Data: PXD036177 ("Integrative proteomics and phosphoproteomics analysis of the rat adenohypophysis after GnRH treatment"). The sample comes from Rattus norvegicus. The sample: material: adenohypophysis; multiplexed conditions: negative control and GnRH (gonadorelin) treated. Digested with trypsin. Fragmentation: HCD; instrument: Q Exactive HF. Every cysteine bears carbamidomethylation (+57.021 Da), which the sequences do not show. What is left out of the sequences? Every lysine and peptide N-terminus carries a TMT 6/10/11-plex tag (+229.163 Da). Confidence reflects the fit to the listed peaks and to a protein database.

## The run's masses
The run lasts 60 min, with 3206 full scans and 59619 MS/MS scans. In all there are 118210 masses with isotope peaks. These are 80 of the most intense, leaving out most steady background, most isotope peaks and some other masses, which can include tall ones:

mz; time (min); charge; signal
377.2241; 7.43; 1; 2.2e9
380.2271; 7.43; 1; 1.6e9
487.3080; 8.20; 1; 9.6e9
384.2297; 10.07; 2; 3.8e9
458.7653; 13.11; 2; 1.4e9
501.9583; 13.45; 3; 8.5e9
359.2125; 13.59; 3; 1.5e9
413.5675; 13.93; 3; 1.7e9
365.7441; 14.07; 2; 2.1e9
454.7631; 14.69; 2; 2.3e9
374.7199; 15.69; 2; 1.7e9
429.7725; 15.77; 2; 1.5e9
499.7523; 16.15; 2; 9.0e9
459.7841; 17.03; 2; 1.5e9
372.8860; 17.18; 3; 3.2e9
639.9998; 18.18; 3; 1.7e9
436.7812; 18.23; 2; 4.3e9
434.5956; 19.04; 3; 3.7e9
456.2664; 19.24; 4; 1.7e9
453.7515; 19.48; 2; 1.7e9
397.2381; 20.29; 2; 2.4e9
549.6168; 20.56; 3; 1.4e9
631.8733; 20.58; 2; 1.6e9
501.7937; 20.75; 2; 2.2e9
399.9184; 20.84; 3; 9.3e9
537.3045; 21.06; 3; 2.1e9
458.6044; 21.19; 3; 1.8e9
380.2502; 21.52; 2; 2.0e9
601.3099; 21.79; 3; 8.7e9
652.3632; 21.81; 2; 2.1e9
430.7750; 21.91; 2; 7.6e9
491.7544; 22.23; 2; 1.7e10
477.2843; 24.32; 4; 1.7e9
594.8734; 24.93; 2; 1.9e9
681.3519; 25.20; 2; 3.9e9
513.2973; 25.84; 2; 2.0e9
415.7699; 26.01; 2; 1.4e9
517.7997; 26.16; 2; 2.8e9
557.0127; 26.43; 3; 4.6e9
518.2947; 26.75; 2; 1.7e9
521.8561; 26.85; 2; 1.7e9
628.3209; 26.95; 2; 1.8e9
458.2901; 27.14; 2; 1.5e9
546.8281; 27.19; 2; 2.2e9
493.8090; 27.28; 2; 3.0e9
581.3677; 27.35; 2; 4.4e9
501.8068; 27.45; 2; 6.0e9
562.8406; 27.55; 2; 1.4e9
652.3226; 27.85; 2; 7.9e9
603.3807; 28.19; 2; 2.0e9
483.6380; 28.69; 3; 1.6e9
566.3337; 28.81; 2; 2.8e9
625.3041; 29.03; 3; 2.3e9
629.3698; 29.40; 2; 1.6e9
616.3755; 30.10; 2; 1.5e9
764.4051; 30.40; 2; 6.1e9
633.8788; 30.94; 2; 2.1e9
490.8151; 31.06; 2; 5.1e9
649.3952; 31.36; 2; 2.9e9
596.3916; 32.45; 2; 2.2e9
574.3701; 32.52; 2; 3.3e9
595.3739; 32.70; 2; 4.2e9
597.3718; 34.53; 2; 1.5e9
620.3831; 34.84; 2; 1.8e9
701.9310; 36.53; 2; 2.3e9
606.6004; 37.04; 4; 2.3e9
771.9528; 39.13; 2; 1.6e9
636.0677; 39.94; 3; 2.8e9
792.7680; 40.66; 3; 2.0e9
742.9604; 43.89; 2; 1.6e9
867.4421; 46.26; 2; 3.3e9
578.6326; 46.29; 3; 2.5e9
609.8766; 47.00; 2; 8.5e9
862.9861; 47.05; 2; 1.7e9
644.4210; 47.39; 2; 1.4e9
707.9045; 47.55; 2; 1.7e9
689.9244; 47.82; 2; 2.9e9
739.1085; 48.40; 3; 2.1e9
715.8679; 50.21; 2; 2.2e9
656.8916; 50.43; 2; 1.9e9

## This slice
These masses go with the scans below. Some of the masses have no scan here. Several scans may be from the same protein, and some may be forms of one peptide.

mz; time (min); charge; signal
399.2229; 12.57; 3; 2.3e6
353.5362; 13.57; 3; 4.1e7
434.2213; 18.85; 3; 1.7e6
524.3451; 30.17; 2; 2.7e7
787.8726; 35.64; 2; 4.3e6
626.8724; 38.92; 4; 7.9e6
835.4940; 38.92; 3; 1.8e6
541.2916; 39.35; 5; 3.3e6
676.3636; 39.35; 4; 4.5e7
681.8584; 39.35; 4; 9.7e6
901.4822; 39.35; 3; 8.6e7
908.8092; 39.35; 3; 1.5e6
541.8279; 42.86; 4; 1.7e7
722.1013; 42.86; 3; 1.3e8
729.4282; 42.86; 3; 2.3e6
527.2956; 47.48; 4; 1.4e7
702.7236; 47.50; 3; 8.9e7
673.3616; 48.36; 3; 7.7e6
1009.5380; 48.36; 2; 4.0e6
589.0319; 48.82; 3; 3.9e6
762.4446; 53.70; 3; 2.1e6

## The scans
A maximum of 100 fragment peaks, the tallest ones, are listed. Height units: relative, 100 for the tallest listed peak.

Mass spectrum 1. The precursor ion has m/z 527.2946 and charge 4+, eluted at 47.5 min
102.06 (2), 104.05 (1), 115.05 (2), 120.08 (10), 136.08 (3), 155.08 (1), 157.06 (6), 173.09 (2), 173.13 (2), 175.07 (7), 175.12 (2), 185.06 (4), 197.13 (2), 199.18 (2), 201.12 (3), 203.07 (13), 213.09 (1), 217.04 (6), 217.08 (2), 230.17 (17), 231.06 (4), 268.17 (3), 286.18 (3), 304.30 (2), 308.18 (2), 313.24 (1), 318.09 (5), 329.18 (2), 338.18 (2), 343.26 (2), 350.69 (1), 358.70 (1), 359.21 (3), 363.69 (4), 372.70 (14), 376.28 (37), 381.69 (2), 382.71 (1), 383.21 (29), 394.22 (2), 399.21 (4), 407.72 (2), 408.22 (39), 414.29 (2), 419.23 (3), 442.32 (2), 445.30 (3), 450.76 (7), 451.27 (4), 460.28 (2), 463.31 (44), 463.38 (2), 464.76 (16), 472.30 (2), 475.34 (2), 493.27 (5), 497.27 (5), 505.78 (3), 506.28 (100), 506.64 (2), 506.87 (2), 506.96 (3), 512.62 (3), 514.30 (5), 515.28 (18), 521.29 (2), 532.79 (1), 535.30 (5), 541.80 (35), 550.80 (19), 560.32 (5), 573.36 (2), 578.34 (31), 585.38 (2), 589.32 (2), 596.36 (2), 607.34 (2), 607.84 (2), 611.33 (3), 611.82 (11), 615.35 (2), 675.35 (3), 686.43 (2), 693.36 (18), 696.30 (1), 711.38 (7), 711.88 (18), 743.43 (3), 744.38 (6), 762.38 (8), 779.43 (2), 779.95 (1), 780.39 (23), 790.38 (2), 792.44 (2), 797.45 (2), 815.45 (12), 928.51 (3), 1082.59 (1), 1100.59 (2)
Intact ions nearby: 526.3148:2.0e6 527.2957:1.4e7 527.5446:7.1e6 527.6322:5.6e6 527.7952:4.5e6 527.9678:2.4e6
Marked peaks:
y1: 376.28
y2: 463.31
y3: 578.34
y4: 693.36
y5: 780.39
b2: 514.30
b3: 615.35
b3++: 308.18
b4: 744.38
b4++: 372.70
b5++: 408.22
b6: 928.51
b6++: 464.76
b7++: 515.28
b8: 1100.59
b8++: 550.80
b9++: 607.34
y2-H2O: 445.30
y3-H2O: 560.32
y4-H2O: 675.35
y4-H2O++: 338.18
y5-H2O: 762.38
y5-H2O++: 381.69
b4-H2O++: 363.69
b5-H2O++: 399.21
b7-H2O++: 506.28
b8-H2O: 1082.59
b8-H2O++: 541.80
int TA-H2O: 155.08
int TA: 173.09
int LS-CO: 173.13
int SD-CO: 175.07
int SD-H2O: 185.06
int LS: 201.12
int SD: 203.07
int DD: 231.06
int ALT-H2O: 268.17
int ALT: 286.18
int SDD: 318.09
imm E: 102.06
imm F: 120.08
cleaved tag: 230.17
b9++ 13C: 607.84
Match: FHTEALTALLSDDSK (prob. 0.99)
Source protein: Eukaryotic peptide chain release factor subunit 1 (Etf1, Q5U2Q7)

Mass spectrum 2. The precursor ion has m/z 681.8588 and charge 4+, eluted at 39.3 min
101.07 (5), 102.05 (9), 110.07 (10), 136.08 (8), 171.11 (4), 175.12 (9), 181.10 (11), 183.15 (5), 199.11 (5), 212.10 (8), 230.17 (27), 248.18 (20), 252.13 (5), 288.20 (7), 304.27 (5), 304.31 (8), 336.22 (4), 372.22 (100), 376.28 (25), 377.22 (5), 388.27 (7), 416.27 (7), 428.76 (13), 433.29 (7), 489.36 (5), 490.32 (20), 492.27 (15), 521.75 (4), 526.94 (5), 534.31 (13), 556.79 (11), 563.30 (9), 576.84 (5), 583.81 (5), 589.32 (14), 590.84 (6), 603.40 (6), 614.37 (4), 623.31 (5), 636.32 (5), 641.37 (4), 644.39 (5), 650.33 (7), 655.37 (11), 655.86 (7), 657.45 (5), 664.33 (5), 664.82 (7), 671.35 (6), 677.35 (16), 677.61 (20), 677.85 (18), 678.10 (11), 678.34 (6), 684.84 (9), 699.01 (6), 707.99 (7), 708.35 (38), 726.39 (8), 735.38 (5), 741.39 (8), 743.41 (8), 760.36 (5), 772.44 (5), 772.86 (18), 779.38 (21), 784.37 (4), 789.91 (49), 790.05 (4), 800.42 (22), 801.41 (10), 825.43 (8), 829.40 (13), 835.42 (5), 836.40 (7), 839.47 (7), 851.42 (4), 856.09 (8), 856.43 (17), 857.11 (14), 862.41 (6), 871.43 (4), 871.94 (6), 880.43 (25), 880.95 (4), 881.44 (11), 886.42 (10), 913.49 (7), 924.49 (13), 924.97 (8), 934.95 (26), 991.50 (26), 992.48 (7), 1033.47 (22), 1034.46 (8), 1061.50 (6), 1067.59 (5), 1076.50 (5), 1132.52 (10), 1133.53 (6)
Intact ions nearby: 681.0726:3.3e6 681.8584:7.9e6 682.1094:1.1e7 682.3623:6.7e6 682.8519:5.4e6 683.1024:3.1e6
Marked peaks:
y1: 376.28
y2: 490.32
y3: 603.40
y6++: 492.27
y7++: 556.79
y9++: 664.82
y10++: 708.35
y11++: 772.86
y12++: 829.40
y13++: 886.42
y14++: 934.95
y15++: 991.50
b4: 743.41
b4++: 372.22
b5++: 428.76
b7: 1067.59
b7++: 534.31
b8++: 590.84
b9++: 655.37
b13++: 871.43
b16++: 1061.50
b4-NH3: 726.39
b5-NH3: 839.47
precursor-H2O++++: 677.35
precursor-NH3++++: 677.61
imm Q: 101.07
imm E: 102.05
cleaved tag: 230.17
precursor-NH3++++ 13C: 677.85
b13++ 13C: 871.94
Match: IREDLPNLESSEETEQINK with a sodium ion in place of a proton (+21.982 Da) (unlocalised) (prob. 0.90)
Source protein: Vacuolar protein sorting-associated protein 35 (Vps35, A0A8I6AI89)

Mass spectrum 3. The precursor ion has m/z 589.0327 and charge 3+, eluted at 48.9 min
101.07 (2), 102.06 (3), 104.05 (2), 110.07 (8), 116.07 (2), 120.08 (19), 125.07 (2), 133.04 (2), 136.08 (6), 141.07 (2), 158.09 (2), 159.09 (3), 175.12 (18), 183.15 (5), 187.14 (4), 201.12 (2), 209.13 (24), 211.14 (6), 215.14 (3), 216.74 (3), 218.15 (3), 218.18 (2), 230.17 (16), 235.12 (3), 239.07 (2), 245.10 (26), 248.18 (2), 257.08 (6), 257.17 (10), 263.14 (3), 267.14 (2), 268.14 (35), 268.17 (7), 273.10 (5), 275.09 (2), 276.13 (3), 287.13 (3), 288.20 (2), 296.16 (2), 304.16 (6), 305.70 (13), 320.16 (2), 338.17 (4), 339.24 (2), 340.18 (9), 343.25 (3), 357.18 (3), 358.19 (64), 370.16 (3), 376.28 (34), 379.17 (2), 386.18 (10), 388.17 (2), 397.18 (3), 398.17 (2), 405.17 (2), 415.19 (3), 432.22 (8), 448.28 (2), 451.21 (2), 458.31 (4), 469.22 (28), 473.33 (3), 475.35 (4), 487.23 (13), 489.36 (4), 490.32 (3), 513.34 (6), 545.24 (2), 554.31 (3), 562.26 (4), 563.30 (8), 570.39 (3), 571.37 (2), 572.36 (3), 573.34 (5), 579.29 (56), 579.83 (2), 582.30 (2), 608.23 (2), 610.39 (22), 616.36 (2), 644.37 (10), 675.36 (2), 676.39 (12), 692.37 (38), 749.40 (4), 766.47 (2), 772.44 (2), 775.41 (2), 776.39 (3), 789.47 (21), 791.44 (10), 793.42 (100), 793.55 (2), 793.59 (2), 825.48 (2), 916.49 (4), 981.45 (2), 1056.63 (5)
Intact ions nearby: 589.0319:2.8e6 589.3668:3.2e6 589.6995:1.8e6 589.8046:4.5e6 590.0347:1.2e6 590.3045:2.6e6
Marked peaks:
y1: 376.28
y2: 513.34
y2++: 257.17
y3: 610.39
y3++: 305.70
y5: 766.47
b2: 448.28
b3: 563.30
b4: 676.39
b5: 789.47
b8: 1056.63
imm H: 110.07
imm F: 120.08
cleaved tag: 230.17
Match: FADILPLGVPHK (prob. 0.99)
Source protein: Cytochrome P450 2D4 (Cyp2d4, Q64680)

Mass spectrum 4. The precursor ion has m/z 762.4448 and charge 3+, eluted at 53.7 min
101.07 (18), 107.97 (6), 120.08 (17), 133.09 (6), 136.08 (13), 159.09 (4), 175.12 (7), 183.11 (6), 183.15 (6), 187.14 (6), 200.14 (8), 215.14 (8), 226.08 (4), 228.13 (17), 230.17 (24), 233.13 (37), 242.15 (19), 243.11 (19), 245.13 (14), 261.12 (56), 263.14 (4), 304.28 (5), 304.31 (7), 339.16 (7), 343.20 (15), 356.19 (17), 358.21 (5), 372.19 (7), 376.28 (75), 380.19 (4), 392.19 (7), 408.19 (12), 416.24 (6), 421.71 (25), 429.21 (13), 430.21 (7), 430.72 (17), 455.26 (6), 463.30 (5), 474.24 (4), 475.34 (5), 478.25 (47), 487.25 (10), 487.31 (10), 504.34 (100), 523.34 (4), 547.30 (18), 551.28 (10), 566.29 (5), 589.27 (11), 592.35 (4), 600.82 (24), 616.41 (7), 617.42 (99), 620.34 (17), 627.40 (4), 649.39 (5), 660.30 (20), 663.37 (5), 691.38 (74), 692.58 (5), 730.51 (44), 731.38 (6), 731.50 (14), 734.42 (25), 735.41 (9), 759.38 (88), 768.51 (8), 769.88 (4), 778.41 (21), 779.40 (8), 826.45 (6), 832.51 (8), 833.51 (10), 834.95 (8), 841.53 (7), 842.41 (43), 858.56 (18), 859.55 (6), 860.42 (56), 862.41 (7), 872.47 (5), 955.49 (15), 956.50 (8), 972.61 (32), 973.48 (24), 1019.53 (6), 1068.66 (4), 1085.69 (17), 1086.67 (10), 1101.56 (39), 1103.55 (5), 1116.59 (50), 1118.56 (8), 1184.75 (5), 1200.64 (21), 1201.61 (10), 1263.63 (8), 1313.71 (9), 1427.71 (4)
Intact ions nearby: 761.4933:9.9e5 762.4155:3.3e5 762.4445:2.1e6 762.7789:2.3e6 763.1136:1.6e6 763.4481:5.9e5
Marked peaks:
y1: 376.28
y2: 504.34
y3: 617.42
y4: 730.51
y5: 858.56
y6: 972.61
y7: 1085.69
y8: 1184.75
b2: 474.24
b3: 589.27
b4: 660.30
b5: 759.38
b6: 860.42
b8: 1101.56
b9: 1200.64
b10: 1313.71
y2-NH3: 487.31
y5-NH3: 841.53
y7-NH3: 1068.66
b6-H2O: 842.41
b7-H2O: 955.49
a5: 731.38
int QV-CO: 200.14
int QV: 228.13
int IQ: 242.15
int NQ: 243.11
int TIQ: 343.20
int LNQ: 356.19
imm Q: 101.07
cleaved tag: 230.17
Match: EN[+0.9840]DAVTIQVLNQLIQK (prob. 0.98)
Source protein: Vacuolar protein sorting-associated protein 35 (Vps35, A0A8I6AI89)

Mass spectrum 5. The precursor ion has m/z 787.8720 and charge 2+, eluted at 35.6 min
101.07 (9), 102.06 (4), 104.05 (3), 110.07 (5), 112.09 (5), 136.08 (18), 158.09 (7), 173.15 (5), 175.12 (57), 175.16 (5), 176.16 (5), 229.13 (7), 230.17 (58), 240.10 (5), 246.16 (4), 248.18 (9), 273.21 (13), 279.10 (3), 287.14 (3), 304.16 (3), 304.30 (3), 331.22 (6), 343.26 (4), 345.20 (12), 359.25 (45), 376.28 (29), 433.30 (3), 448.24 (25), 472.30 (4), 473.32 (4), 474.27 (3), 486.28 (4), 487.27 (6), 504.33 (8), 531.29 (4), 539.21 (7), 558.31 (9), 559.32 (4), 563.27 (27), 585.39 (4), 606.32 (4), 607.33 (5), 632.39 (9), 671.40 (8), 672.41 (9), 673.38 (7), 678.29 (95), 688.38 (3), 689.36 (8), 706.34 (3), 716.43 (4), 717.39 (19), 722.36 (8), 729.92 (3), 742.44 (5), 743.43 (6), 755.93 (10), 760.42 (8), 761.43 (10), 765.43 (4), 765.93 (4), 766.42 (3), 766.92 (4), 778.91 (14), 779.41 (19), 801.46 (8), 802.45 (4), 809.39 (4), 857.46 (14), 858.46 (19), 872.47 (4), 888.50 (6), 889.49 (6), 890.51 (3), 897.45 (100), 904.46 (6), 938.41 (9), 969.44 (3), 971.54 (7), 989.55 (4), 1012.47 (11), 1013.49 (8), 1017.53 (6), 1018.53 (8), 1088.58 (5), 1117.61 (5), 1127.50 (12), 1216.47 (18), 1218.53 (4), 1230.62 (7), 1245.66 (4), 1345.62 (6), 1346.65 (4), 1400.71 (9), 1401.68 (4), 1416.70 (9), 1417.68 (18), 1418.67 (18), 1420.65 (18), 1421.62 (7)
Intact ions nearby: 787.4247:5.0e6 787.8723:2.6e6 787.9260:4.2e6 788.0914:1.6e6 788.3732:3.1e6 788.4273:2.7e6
Marked peaks:
y1: 175.12
y2: 246.16
y4: 474.27
y7: 897.45
y8: 1012.47
y9: 1127.50
b1: 448.24
b2: 563.27
b3: 678.29
b5: 938.41
y1-NH3: 158.09
y2-NH3: 229.13
int DPYY: 539.21
imm R-NH3: 112.09
imm Y: 136.08
cleaved tag: 230.17
Match: W[+31.9898]DDPYYDIAR (prob. 0.90)
Source protein: Rho GTPase activating protein 1 (Arhgap1, A0A0G2JYR5)

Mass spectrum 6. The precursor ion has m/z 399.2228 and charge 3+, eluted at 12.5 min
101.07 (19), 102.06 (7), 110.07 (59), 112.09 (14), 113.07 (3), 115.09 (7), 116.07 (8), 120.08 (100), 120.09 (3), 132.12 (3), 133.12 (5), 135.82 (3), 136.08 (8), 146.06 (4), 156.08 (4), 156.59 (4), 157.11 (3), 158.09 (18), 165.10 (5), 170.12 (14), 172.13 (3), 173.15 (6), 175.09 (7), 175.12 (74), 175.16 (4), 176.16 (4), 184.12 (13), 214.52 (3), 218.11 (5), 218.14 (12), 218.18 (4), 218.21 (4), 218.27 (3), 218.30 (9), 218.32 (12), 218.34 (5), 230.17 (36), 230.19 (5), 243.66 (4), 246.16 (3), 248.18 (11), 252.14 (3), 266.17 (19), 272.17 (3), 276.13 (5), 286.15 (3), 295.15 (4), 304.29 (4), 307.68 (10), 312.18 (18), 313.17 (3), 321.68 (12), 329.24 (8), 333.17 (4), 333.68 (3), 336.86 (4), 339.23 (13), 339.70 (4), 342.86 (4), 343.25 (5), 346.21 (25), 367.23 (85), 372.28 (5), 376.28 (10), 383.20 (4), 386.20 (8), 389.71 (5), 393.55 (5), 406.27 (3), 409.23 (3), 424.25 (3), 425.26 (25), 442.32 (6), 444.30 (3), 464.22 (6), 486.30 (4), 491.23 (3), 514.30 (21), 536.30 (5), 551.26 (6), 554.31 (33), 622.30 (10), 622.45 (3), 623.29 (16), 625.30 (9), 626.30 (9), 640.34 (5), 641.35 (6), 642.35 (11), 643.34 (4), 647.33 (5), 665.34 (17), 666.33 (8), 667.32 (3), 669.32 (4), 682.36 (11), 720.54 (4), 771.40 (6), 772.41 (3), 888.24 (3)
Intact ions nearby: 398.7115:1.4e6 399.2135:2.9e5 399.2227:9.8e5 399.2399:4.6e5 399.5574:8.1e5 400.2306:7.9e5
Marked peaks:
y1: 175.12
y2: 312.18
y2++: 156.59
y3: 425.26
y4: 554.31
y5: 682.36
b1: 367.23
b1++: 184.12
b2: 514.30
b3: 642.35
b3++: 321.68
b4: 771.40
b4++: 386.20
y1-H2O: 157.11
y1-NH3: 158.09
y2-NH3: 295.15
y4-H2O: 536.30
y5-NH3: 665.34
y5-NH3++: 333.17
a1: 339.23
a2: 486.30
precursor-NH3+++: 393.55
int FQ: 276.13
imm Q: 101.07
imm E: 102.06
imm H: 110.07
imm R-NH3: 112.09
imm F: 120.08
cleaved tag: 230.17
Match: HFQELHR (prob. 0.99)
Source protein: Phospholipase D2 (Pld2, P70498)

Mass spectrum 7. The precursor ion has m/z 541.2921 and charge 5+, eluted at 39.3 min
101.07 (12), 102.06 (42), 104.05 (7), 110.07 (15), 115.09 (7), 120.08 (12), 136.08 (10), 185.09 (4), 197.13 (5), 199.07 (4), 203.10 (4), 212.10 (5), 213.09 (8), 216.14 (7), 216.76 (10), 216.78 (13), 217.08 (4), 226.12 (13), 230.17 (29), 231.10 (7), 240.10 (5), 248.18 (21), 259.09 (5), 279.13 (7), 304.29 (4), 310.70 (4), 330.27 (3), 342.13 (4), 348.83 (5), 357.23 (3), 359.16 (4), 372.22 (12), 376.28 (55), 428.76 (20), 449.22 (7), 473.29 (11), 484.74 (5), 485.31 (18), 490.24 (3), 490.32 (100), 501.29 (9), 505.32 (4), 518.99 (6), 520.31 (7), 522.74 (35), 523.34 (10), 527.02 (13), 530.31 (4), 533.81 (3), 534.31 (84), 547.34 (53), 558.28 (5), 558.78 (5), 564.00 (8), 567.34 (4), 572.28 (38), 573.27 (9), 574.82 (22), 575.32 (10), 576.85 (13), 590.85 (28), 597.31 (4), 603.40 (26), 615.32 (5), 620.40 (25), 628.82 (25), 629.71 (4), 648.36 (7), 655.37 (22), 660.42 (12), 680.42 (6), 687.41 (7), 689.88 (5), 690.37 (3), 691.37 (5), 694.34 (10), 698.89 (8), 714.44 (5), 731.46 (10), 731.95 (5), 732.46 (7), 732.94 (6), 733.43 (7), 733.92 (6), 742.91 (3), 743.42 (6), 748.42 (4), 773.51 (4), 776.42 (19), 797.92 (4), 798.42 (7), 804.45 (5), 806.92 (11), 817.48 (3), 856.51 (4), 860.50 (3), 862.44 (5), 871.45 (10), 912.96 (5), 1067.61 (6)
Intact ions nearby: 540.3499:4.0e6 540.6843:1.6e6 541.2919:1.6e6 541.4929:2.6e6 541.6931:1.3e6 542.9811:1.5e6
Relative to scan 2, this peptide measures about 21.98 Da lighter. The peaks in common include scan 2's b7, b7++, b8++, b9++, b13++, y1, y2 and y3.
Marked peaks:
y1: 376.28
y2: 490.32
y3: 603.40
y4: 731.46
y5: 860.50
b4: 743.42
b4++: 372.22
b5: 856.51
b5++: 428.76
b7: 1067.61
b7++: 534.31
b8++: 590.85
b9++: 655.37
b10++: 698.89
b12++: 806.92
b13++: 871.45
y2-NH3: 473.29
y4-NH3: 714.44
b10-H2O++: 689.88
b10-NH3++: 690.37
b12-H2O++: 797.92
b12-NH3++: 798.42
b13-H2O++: 862.44
b14-H2O++: 912.96
int TEQ: 359.16
imm Q: 101.07
imm E: 102.06
cleaved tag: 230.17
Match: IREDLPNLESSEETEQINK (prob. 0.99)
Source protein: Vacuolar protein sorting-associated protein 35 (Vps35, A0A8I6AI89)

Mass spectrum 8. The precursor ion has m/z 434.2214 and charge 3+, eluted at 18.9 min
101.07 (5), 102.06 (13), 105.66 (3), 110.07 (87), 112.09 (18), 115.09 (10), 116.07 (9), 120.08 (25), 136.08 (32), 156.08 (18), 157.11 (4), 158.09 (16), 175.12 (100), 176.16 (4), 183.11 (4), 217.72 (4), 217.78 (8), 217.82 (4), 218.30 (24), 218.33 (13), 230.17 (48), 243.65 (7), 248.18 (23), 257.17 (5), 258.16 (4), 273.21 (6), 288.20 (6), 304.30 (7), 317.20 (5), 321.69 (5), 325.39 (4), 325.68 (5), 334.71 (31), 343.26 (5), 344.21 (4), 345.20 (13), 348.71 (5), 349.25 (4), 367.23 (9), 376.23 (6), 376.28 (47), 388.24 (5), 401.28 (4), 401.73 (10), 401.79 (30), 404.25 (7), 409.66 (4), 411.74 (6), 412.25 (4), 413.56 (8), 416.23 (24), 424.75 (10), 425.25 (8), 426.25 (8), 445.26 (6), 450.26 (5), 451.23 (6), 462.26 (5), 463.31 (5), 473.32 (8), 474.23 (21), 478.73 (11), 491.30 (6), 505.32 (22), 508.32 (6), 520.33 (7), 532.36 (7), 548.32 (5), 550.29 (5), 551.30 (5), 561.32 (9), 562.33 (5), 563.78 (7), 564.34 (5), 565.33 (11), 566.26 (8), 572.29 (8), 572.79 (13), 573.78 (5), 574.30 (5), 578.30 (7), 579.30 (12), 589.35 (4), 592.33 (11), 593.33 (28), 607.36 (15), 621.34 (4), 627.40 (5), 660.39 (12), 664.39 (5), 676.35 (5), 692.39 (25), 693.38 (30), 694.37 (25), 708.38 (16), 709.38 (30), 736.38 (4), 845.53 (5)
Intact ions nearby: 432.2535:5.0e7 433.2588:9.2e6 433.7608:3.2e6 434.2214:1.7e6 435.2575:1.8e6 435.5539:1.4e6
Marked peaks:
y1: 175.12
y4: 566.26
y7++: 478.73
b1: 345.20
b2: 416.23
b3: 579.30
b7++: 563.78
y1-H2O: 157.11
y1-NH3: 158.09
a1: 317.20
a2: 388.24
a3: 551.30
imm E: 102.06
imm R-NH3: 112.09
imm F: 120.08
imm Y: 136.08
cleaved tag: 230.17
Match: DAYREFDR (prob. 0.45)
Source protein: Rho GTPase activating protein 1 (Arhgap1, A0A0G2JYR5), if the peptide is right

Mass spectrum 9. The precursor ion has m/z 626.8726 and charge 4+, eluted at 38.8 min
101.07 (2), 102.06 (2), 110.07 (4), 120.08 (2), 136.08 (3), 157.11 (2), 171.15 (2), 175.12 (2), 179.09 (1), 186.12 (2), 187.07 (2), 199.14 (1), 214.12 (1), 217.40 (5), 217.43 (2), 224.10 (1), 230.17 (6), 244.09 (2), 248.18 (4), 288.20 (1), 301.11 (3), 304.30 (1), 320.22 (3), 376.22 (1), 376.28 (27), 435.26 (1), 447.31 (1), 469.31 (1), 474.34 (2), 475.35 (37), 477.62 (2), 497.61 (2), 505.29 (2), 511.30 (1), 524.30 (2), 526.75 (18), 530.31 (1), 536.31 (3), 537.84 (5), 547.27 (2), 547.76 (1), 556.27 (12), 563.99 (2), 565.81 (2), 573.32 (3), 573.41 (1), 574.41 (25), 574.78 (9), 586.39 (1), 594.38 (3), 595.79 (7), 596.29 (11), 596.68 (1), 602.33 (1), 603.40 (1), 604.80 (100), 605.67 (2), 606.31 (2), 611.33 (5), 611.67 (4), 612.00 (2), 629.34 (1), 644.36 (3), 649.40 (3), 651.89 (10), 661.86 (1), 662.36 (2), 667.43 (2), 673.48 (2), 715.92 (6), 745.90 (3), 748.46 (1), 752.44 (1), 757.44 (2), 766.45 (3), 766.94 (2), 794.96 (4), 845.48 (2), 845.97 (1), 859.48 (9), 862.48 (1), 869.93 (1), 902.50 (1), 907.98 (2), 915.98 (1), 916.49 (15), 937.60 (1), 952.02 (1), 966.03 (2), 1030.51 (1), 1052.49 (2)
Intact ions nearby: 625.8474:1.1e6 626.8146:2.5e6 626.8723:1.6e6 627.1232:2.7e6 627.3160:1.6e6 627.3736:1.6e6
Marked peaks:
y1: 376.28
y2: 475.35
y3: 574.41
y4: 673.48
b6: 937.60
b6++: 469.31
b7++: 537.84
b8++: 594.38
b9++: 651.89
b10++: 715.92
b10+++: 477.62
b11++: 766.45
b11+++: 511.30
b12++: 794.96
b12+++: 530.31
b13++: 859.48
b13+++: 573.32
b14++: 916.49
b14+++: 611.33
b15++: 966.03
b15+++: 644.36
b11-H2O++: 757.44
b14-NH3++: 907.98
int GEN: 301.11
imm Q: 101.07
imm E: 102.06
imm H: 110.07
cleaved tag: 230.17
Match: LERPVIHIDQTGENVVVK (prob. 0.99)
Source protein: Amine oxidase [flavin-containing] B (Maob, P19643)

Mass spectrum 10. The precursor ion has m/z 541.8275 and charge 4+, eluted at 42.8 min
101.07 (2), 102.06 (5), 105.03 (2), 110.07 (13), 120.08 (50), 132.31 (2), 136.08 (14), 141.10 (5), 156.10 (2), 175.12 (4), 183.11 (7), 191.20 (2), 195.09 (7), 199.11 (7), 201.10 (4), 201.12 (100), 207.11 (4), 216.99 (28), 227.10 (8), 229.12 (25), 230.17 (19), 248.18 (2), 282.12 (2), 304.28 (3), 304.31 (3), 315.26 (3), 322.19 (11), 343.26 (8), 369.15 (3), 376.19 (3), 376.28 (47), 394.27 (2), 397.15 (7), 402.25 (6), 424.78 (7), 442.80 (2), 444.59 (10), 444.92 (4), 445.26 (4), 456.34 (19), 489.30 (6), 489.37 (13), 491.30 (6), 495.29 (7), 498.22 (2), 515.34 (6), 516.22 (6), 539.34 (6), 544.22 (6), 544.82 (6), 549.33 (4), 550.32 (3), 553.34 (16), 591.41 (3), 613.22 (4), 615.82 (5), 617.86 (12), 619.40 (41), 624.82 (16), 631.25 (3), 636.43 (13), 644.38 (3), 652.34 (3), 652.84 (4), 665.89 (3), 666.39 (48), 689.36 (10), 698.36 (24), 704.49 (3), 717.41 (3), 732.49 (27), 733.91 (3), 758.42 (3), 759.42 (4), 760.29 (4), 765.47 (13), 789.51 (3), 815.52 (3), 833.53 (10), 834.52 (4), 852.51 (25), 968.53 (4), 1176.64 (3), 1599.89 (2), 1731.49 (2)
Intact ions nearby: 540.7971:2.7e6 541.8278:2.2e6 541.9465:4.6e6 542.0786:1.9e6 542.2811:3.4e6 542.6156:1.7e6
Marked peaks:
y1: 376.28
y2: 491.30
y3++: 424.78
y4++: 489.30
y5++: 553.34
y6++: 617.86
y7++: 666.39
y7+++: 444.59
b1: 343.26
b2: 456.34
b3: 619.40
b4: 732.49
b5: 833.53
y5-NH3++: 544.82
b5-H2O: 815.52
a1: 315.26
a3: 591.41
a4: 704.49
imm Q: 101.07
imm E: 102.06
imm Y: 136.08
cleaved tag: 230.17
Match: ILYLTPEQEKDK (prob. 0.99)
Source protein: Eukaryotic peptide chain release factor subunit 1 (Etf1, Q5U2Q7)

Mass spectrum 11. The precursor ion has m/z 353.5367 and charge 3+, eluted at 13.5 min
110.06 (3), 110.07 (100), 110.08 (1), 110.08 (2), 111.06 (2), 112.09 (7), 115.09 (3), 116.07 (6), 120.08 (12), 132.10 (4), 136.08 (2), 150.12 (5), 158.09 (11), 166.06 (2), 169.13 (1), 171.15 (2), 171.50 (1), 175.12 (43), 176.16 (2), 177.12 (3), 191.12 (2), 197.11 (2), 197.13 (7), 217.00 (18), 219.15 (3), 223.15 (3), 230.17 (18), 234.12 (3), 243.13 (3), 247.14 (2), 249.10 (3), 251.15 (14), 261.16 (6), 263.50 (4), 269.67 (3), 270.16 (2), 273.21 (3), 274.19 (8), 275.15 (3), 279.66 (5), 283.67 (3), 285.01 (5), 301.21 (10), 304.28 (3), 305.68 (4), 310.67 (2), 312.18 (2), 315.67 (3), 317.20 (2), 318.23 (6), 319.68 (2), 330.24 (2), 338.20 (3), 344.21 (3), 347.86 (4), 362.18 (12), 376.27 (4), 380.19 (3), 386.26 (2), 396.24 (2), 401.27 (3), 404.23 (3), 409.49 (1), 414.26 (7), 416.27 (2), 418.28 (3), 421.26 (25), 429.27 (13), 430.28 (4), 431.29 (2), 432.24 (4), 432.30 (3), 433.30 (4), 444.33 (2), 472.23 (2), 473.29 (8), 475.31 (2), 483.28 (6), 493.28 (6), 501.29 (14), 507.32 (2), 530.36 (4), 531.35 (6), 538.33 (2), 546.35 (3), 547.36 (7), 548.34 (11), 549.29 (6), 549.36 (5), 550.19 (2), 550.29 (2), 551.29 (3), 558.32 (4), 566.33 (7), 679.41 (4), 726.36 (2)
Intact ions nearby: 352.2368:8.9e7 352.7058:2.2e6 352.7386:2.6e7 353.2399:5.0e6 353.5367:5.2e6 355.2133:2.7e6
Marked peaks:
y1: 175.12
y2: 274.19
y3: 421.26
y4: 558.32
y4++: 279.66
b2: 414.26
b3: 501.29
b4++: 319.68
y1-NH3: 158.09
y3-NH3: 404.23
b2-H2O: 396.24
b3-H2O: 483.28
b4-H2O++: 310.67
a2: 386.26
a3: 473.29
precursor-NH3+++: 347.86
int FV-CO: 219.15
int FV: 247.14
imm H: 110.07
imm R-NH3: 112.09
imm F: 120.08
cleaved tag: 230.17
Match: PSSHFVR (prob. 0.40)

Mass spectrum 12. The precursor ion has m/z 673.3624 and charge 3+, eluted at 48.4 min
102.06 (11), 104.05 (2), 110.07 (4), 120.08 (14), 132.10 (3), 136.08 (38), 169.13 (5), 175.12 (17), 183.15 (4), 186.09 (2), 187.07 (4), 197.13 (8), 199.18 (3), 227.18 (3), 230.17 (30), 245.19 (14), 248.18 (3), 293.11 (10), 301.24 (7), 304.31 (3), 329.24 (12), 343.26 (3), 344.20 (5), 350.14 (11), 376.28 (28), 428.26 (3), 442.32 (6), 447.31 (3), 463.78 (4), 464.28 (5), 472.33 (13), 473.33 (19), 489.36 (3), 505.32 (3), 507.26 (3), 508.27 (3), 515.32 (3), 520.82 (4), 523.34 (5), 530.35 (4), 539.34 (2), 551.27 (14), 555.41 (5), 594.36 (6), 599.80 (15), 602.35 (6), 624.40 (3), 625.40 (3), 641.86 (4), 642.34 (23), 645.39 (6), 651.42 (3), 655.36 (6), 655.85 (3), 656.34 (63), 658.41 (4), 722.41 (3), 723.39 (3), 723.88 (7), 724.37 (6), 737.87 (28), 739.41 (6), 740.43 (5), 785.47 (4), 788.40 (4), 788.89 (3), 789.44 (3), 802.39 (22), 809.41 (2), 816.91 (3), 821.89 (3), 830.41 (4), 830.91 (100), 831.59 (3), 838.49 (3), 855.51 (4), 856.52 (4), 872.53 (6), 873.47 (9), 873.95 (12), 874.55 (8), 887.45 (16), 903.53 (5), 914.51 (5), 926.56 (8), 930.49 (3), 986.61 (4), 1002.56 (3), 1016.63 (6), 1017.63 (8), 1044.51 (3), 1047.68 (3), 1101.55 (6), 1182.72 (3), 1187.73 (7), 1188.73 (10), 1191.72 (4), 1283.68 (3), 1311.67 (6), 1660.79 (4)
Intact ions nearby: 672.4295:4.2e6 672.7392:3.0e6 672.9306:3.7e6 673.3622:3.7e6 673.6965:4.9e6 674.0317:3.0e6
Marked peaks:
y1: 132.10
y2: 245.19
b2: 515.32
b3: 602.35
b7: 1044.51
b8: 1101.55
b8++: 551.27
b9++: 599.80
b10: 1311.67
b10++: 656.34
b11++: 737.87
b12++: 802.39
b13: 1660.79
b13++: 830.91
b14++: 887.45
y2-H2O: 227.18
b13-H2O++: 821.89
a10: 1283.68
int EG: 187.07
int YE: 293.11
int YEG: 350.14
imm E: 102.06
imm Y: 136.08
cleaved tag: 230.17
Match: RESPESEGPIYEGLIL (prob. 0.99)
Source protein: Vacuolar protein sorting-associated protein 35 (Vps35, A0A8I6AI89)
Apparently also in the isolation window: VLITTDLLAR, 2+, precursor 672.43. Ions: y1 175.12, b2 442.32, y4 472.33, b3 555.41, y7 789.44, b6 872.53

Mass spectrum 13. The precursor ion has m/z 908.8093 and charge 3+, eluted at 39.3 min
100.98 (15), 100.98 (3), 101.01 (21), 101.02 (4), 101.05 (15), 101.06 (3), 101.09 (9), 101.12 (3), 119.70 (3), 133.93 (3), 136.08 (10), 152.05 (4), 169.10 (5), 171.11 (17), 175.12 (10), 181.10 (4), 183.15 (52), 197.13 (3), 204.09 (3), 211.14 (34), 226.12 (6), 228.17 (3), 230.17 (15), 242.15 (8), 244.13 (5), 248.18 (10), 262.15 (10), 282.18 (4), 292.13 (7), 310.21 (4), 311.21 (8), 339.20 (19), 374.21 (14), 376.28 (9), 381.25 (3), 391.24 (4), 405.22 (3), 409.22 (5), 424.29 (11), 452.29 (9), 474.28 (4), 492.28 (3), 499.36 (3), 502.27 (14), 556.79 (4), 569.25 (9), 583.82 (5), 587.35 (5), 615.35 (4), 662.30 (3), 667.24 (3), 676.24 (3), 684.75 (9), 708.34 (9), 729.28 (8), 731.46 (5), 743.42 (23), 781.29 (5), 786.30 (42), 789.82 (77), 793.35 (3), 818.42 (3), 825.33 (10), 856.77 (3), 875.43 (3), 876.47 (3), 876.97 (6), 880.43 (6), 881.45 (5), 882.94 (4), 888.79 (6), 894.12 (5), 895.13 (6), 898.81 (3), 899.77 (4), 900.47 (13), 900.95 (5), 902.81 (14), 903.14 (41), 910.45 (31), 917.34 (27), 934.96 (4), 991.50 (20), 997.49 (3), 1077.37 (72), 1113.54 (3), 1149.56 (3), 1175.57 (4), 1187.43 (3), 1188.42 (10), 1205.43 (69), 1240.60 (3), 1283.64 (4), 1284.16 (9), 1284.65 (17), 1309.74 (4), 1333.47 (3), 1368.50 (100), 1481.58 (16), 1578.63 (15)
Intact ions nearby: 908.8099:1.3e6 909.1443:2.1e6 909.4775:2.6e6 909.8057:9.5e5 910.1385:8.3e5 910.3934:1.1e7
Marked peaks: -
Match: unknown

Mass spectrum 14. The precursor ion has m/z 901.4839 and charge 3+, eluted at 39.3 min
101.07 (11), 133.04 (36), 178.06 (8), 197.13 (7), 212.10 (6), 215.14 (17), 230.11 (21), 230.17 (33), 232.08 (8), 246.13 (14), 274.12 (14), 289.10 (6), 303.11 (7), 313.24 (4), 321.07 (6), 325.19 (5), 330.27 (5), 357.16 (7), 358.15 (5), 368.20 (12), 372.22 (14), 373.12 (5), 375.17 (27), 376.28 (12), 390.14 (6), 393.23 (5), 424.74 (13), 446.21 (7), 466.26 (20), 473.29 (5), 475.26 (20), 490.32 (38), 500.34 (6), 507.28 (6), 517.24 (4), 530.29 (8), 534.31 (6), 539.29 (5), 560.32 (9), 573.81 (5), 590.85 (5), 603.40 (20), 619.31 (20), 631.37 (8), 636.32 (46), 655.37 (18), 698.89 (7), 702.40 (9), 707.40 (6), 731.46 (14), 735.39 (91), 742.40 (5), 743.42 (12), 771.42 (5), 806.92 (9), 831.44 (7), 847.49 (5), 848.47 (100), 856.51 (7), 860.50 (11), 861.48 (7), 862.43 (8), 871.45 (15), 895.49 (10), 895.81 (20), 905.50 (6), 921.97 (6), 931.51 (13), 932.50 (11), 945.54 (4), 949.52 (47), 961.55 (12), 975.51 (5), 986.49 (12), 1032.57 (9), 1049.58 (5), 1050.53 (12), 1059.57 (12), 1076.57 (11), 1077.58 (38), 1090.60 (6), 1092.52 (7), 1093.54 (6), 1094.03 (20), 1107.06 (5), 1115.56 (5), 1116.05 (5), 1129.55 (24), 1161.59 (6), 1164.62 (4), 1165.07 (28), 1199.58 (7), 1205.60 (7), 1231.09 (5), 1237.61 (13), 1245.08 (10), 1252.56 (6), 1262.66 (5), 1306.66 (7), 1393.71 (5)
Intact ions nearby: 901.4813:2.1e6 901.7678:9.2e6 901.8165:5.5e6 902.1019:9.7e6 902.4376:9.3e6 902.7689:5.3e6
Same neutral mass as scan 7, in a different charge state and at about the same time. Shared peaks include that scan's b10++, b12++, b13++, y1, y2, y3, y4 and y5.
Marked peaks:
y1: 376.28
y2: 490.32
y3: 603.40
y4: 731.46
y5: 860.50
y6: 961.55
y7: 1090.60
y10: 1393.71
b4: 743.42
b4++: 372.22
b5: 856.51
b7++: 534.31
b8++: 590.85
b9++: 655.37
b10++: 698.89
b11++: 742.40
b12++: 806.92
b13++: 871.45
b14++: 921.97
b15++: 986.49
b16++: 1050.53
b17++: 1107.06
y2-NH3: 473.29
y17-H2O++: 1093.54
y17-NH3++: 1094.03
b13-H2O++: 862.43
precursor-H2O+++: 895.49
precursor-NH3+++: 895.81
int LPN: 325.19
imm Q: 101.07
cleaved tag: 230.17
Match: IREDLPNLESSEETEQINK (prob. 0.99)
Source protein: Vacuolar protein sorting-associated protein 35 (Vps35, A0A8I6AI89)

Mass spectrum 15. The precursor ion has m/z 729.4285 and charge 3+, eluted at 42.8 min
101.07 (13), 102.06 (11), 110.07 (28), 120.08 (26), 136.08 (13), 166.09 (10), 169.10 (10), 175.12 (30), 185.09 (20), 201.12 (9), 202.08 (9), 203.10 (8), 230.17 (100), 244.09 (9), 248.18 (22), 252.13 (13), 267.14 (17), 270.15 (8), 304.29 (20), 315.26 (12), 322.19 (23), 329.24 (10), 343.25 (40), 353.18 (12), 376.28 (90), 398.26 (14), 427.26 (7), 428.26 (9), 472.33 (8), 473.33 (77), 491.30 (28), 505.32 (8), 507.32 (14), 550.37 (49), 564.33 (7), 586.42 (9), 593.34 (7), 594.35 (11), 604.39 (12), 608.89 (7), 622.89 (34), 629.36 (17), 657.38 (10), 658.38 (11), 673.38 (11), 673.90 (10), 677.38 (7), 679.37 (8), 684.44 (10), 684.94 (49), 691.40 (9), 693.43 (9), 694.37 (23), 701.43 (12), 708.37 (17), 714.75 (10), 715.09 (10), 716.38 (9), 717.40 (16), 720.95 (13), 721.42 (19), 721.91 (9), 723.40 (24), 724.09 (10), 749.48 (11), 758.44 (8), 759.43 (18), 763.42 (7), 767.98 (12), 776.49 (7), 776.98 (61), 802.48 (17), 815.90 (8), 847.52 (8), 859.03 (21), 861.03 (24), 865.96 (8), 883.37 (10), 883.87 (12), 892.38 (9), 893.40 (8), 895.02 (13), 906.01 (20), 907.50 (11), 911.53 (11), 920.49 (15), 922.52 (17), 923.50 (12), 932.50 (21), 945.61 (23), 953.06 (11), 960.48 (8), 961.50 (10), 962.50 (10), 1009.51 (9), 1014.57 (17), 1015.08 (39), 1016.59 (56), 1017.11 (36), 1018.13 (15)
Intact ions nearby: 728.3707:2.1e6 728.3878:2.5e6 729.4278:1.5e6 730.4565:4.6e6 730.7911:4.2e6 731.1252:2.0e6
Marked peaks:
y1: 376.28
y2: 491.30
y5++: 564.33
y7++: 677.38
y10++: 865.96
y11++: 922.52
b1: 343.25
b11++: 906.01
a1: 315.26
imm Q: 101.07
imm E: 102.06
imm Y: 136.08
cleaved tag: 230.17
Match: ILYLTPEQEKDK, carrying a sodium ion in place of a proton (+21.982 Da) at an undetermined site (prob. 0.35)
Source protein: Eukaryotic peptide chain release factor subunit 1 (Etf1, Q5U2Q7), if the peptide is right

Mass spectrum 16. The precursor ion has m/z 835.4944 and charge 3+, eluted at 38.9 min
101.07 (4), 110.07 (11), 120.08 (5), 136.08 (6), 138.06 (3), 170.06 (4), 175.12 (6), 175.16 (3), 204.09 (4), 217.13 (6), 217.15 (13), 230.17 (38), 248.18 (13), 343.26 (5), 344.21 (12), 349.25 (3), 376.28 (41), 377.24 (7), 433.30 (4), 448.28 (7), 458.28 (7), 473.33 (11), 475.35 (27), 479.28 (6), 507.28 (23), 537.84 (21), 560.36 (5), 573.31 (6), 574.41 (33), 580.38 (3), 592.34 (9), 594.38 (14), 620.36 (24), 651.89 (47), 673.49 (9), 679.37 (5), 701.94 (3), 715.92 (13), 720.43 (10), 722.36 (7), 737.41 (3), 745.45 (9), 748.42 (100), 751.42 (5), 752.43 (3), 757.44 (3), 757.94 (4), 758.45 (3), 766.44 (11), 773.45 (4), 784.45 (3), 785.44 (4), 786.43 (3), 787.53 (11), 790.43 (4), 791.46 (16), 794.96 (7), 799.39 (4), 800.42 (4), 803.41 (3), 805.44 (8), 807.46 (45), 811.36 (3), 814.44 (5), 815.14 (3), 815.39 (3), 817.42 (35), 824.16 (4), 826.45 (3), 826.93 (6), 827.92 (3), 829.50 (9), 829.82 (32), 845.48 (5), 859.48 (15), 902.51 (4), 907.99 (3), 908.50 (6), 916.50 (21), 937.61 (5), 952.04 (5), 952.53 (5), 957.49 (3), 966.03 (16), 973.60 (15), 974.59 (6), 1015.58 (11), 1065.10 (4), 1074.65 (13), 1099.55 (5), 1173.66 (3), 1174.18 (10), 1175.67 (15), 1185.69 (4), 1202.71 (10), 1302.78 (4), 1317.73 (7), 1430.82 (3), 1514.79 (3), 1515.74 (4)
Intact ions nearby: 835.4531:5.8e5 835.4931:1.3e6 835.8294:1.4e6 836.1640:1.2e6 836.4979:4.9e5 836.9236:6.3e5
The same neutral mass as scan 9, in a different charge state and at about the same time. Shared peaks include that scan's b12++, b13++, b14++, b15++, y1, y2, y3 and y4.
Marked peaks:
y1: 376.28
y2: 475.35
y3: 574.41
y4: 673.49
y5: 787.53
y7: 973.60
y9: 1202.71
y10: 1317.73
y12++: 784.45
b1: 343.26
b6: 937.61
b7: 1074.65
b7++: 537.84
b8++: 594.38
b9: 1302.78
b9++: 651.89
b10: 1430.82
b10++: 715.92
b11++: 766.44
b12++: 794.96
b13++: 859.48
b14++: 916.50
b15++: 966.03
b16++: 1015.58
b17++: 1065.10
y9-NH3: 1185.69
b11-H2O++: 757.44
b11-NH3++: 757.94
b12-NH3++: 786.43
b14-NH3++: 907.99
precursor-H2O+++: 829.50
precursor-NH3+++: 829.82
imm Q: 101.07
imm H: 110.07
cleaved tag: 230.17
b14-NH3++ 13C: 908.50
Match: LERPVIHIDQTGENVVVK (prob. 0.99)
Source protein: Amine oxidase [flavin-containing] B (Maob, P19643)

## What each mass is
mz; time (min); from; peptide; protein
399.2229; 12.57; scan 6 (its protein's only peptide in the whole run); HFQELHR; Pld2 (rests on one peptide)
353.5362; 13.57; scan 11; PSSHFVR (only a guess); -
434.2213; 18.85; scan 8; DAYREFDR (only a guess); Arhgap1, if the peptide is right
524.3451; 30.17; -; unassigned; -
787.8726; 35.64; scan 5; W[+31.9898]DDPYYDIAR; Arhgap1
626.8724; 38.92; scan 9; LERPVIHIDQTGENVVVK; Maob
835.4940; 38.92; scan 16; LERPVIHIDQTGENVVVK; Maob
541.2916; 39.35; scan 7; IREDLPNLESSEETEQINK; Vps35
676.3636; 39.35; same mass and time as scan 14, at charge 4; IREDLPNLESSEETEQINK; Vps35
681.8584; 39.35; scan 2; IREDLPNLESSEETEQINK with a sodium ion in place of a proton (+21.982 Da); the site is not settled; Vps35
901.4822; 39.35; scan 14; IREDLPNLESSEETEQINK; Vps35
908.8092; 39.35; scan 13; unassigned; -
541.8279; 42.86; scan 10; ILYLTPEQEKDK; Etf1
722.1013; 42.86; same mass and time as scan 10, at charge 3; ILYLTPEQEKDK; Etf1
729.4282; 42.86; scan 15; ILYLTPEQEKDK with a sodium ion in place of a proton (+21.982 Da) (unlocalised) (only a guess); Etf1, if the peptide is right
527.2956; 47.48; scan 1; FHTEALTALLSDDSK; Etf1
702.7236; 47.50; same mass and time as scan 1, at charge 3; FHTEALTALLSDDSK; Etf1
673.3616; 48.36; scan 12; RESPESEGPIYEGLIL; Vps35
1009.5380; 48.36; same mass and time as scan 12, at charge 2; RESPESEGPIYEGLIL; Vps35
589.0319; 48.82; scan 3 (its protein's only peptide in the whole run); FADILPLGVPHK; Cyp2d4 (rests on one peptide)
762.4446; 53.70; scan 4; EN[+0.9840]DAVTIQVLNQLIQK; Vps35

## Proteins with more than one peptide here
- Scans 1 and 10: 2 peptides of Eukaryotic peptide chain release factor subunit 1 (Etf1, Q5U2Q7). These scans cover residues 131-145 and 343-354 of its 437 residues. Scan 15 may belong here too.
- Scans 2, 4, 7, 12 and 14: 3 peptides of Vacuolar protein sorting-associated protein 35 (Vps35, A0A8I6AI89). These scans cover residues 734-768 and 781-796 of its 796 residues.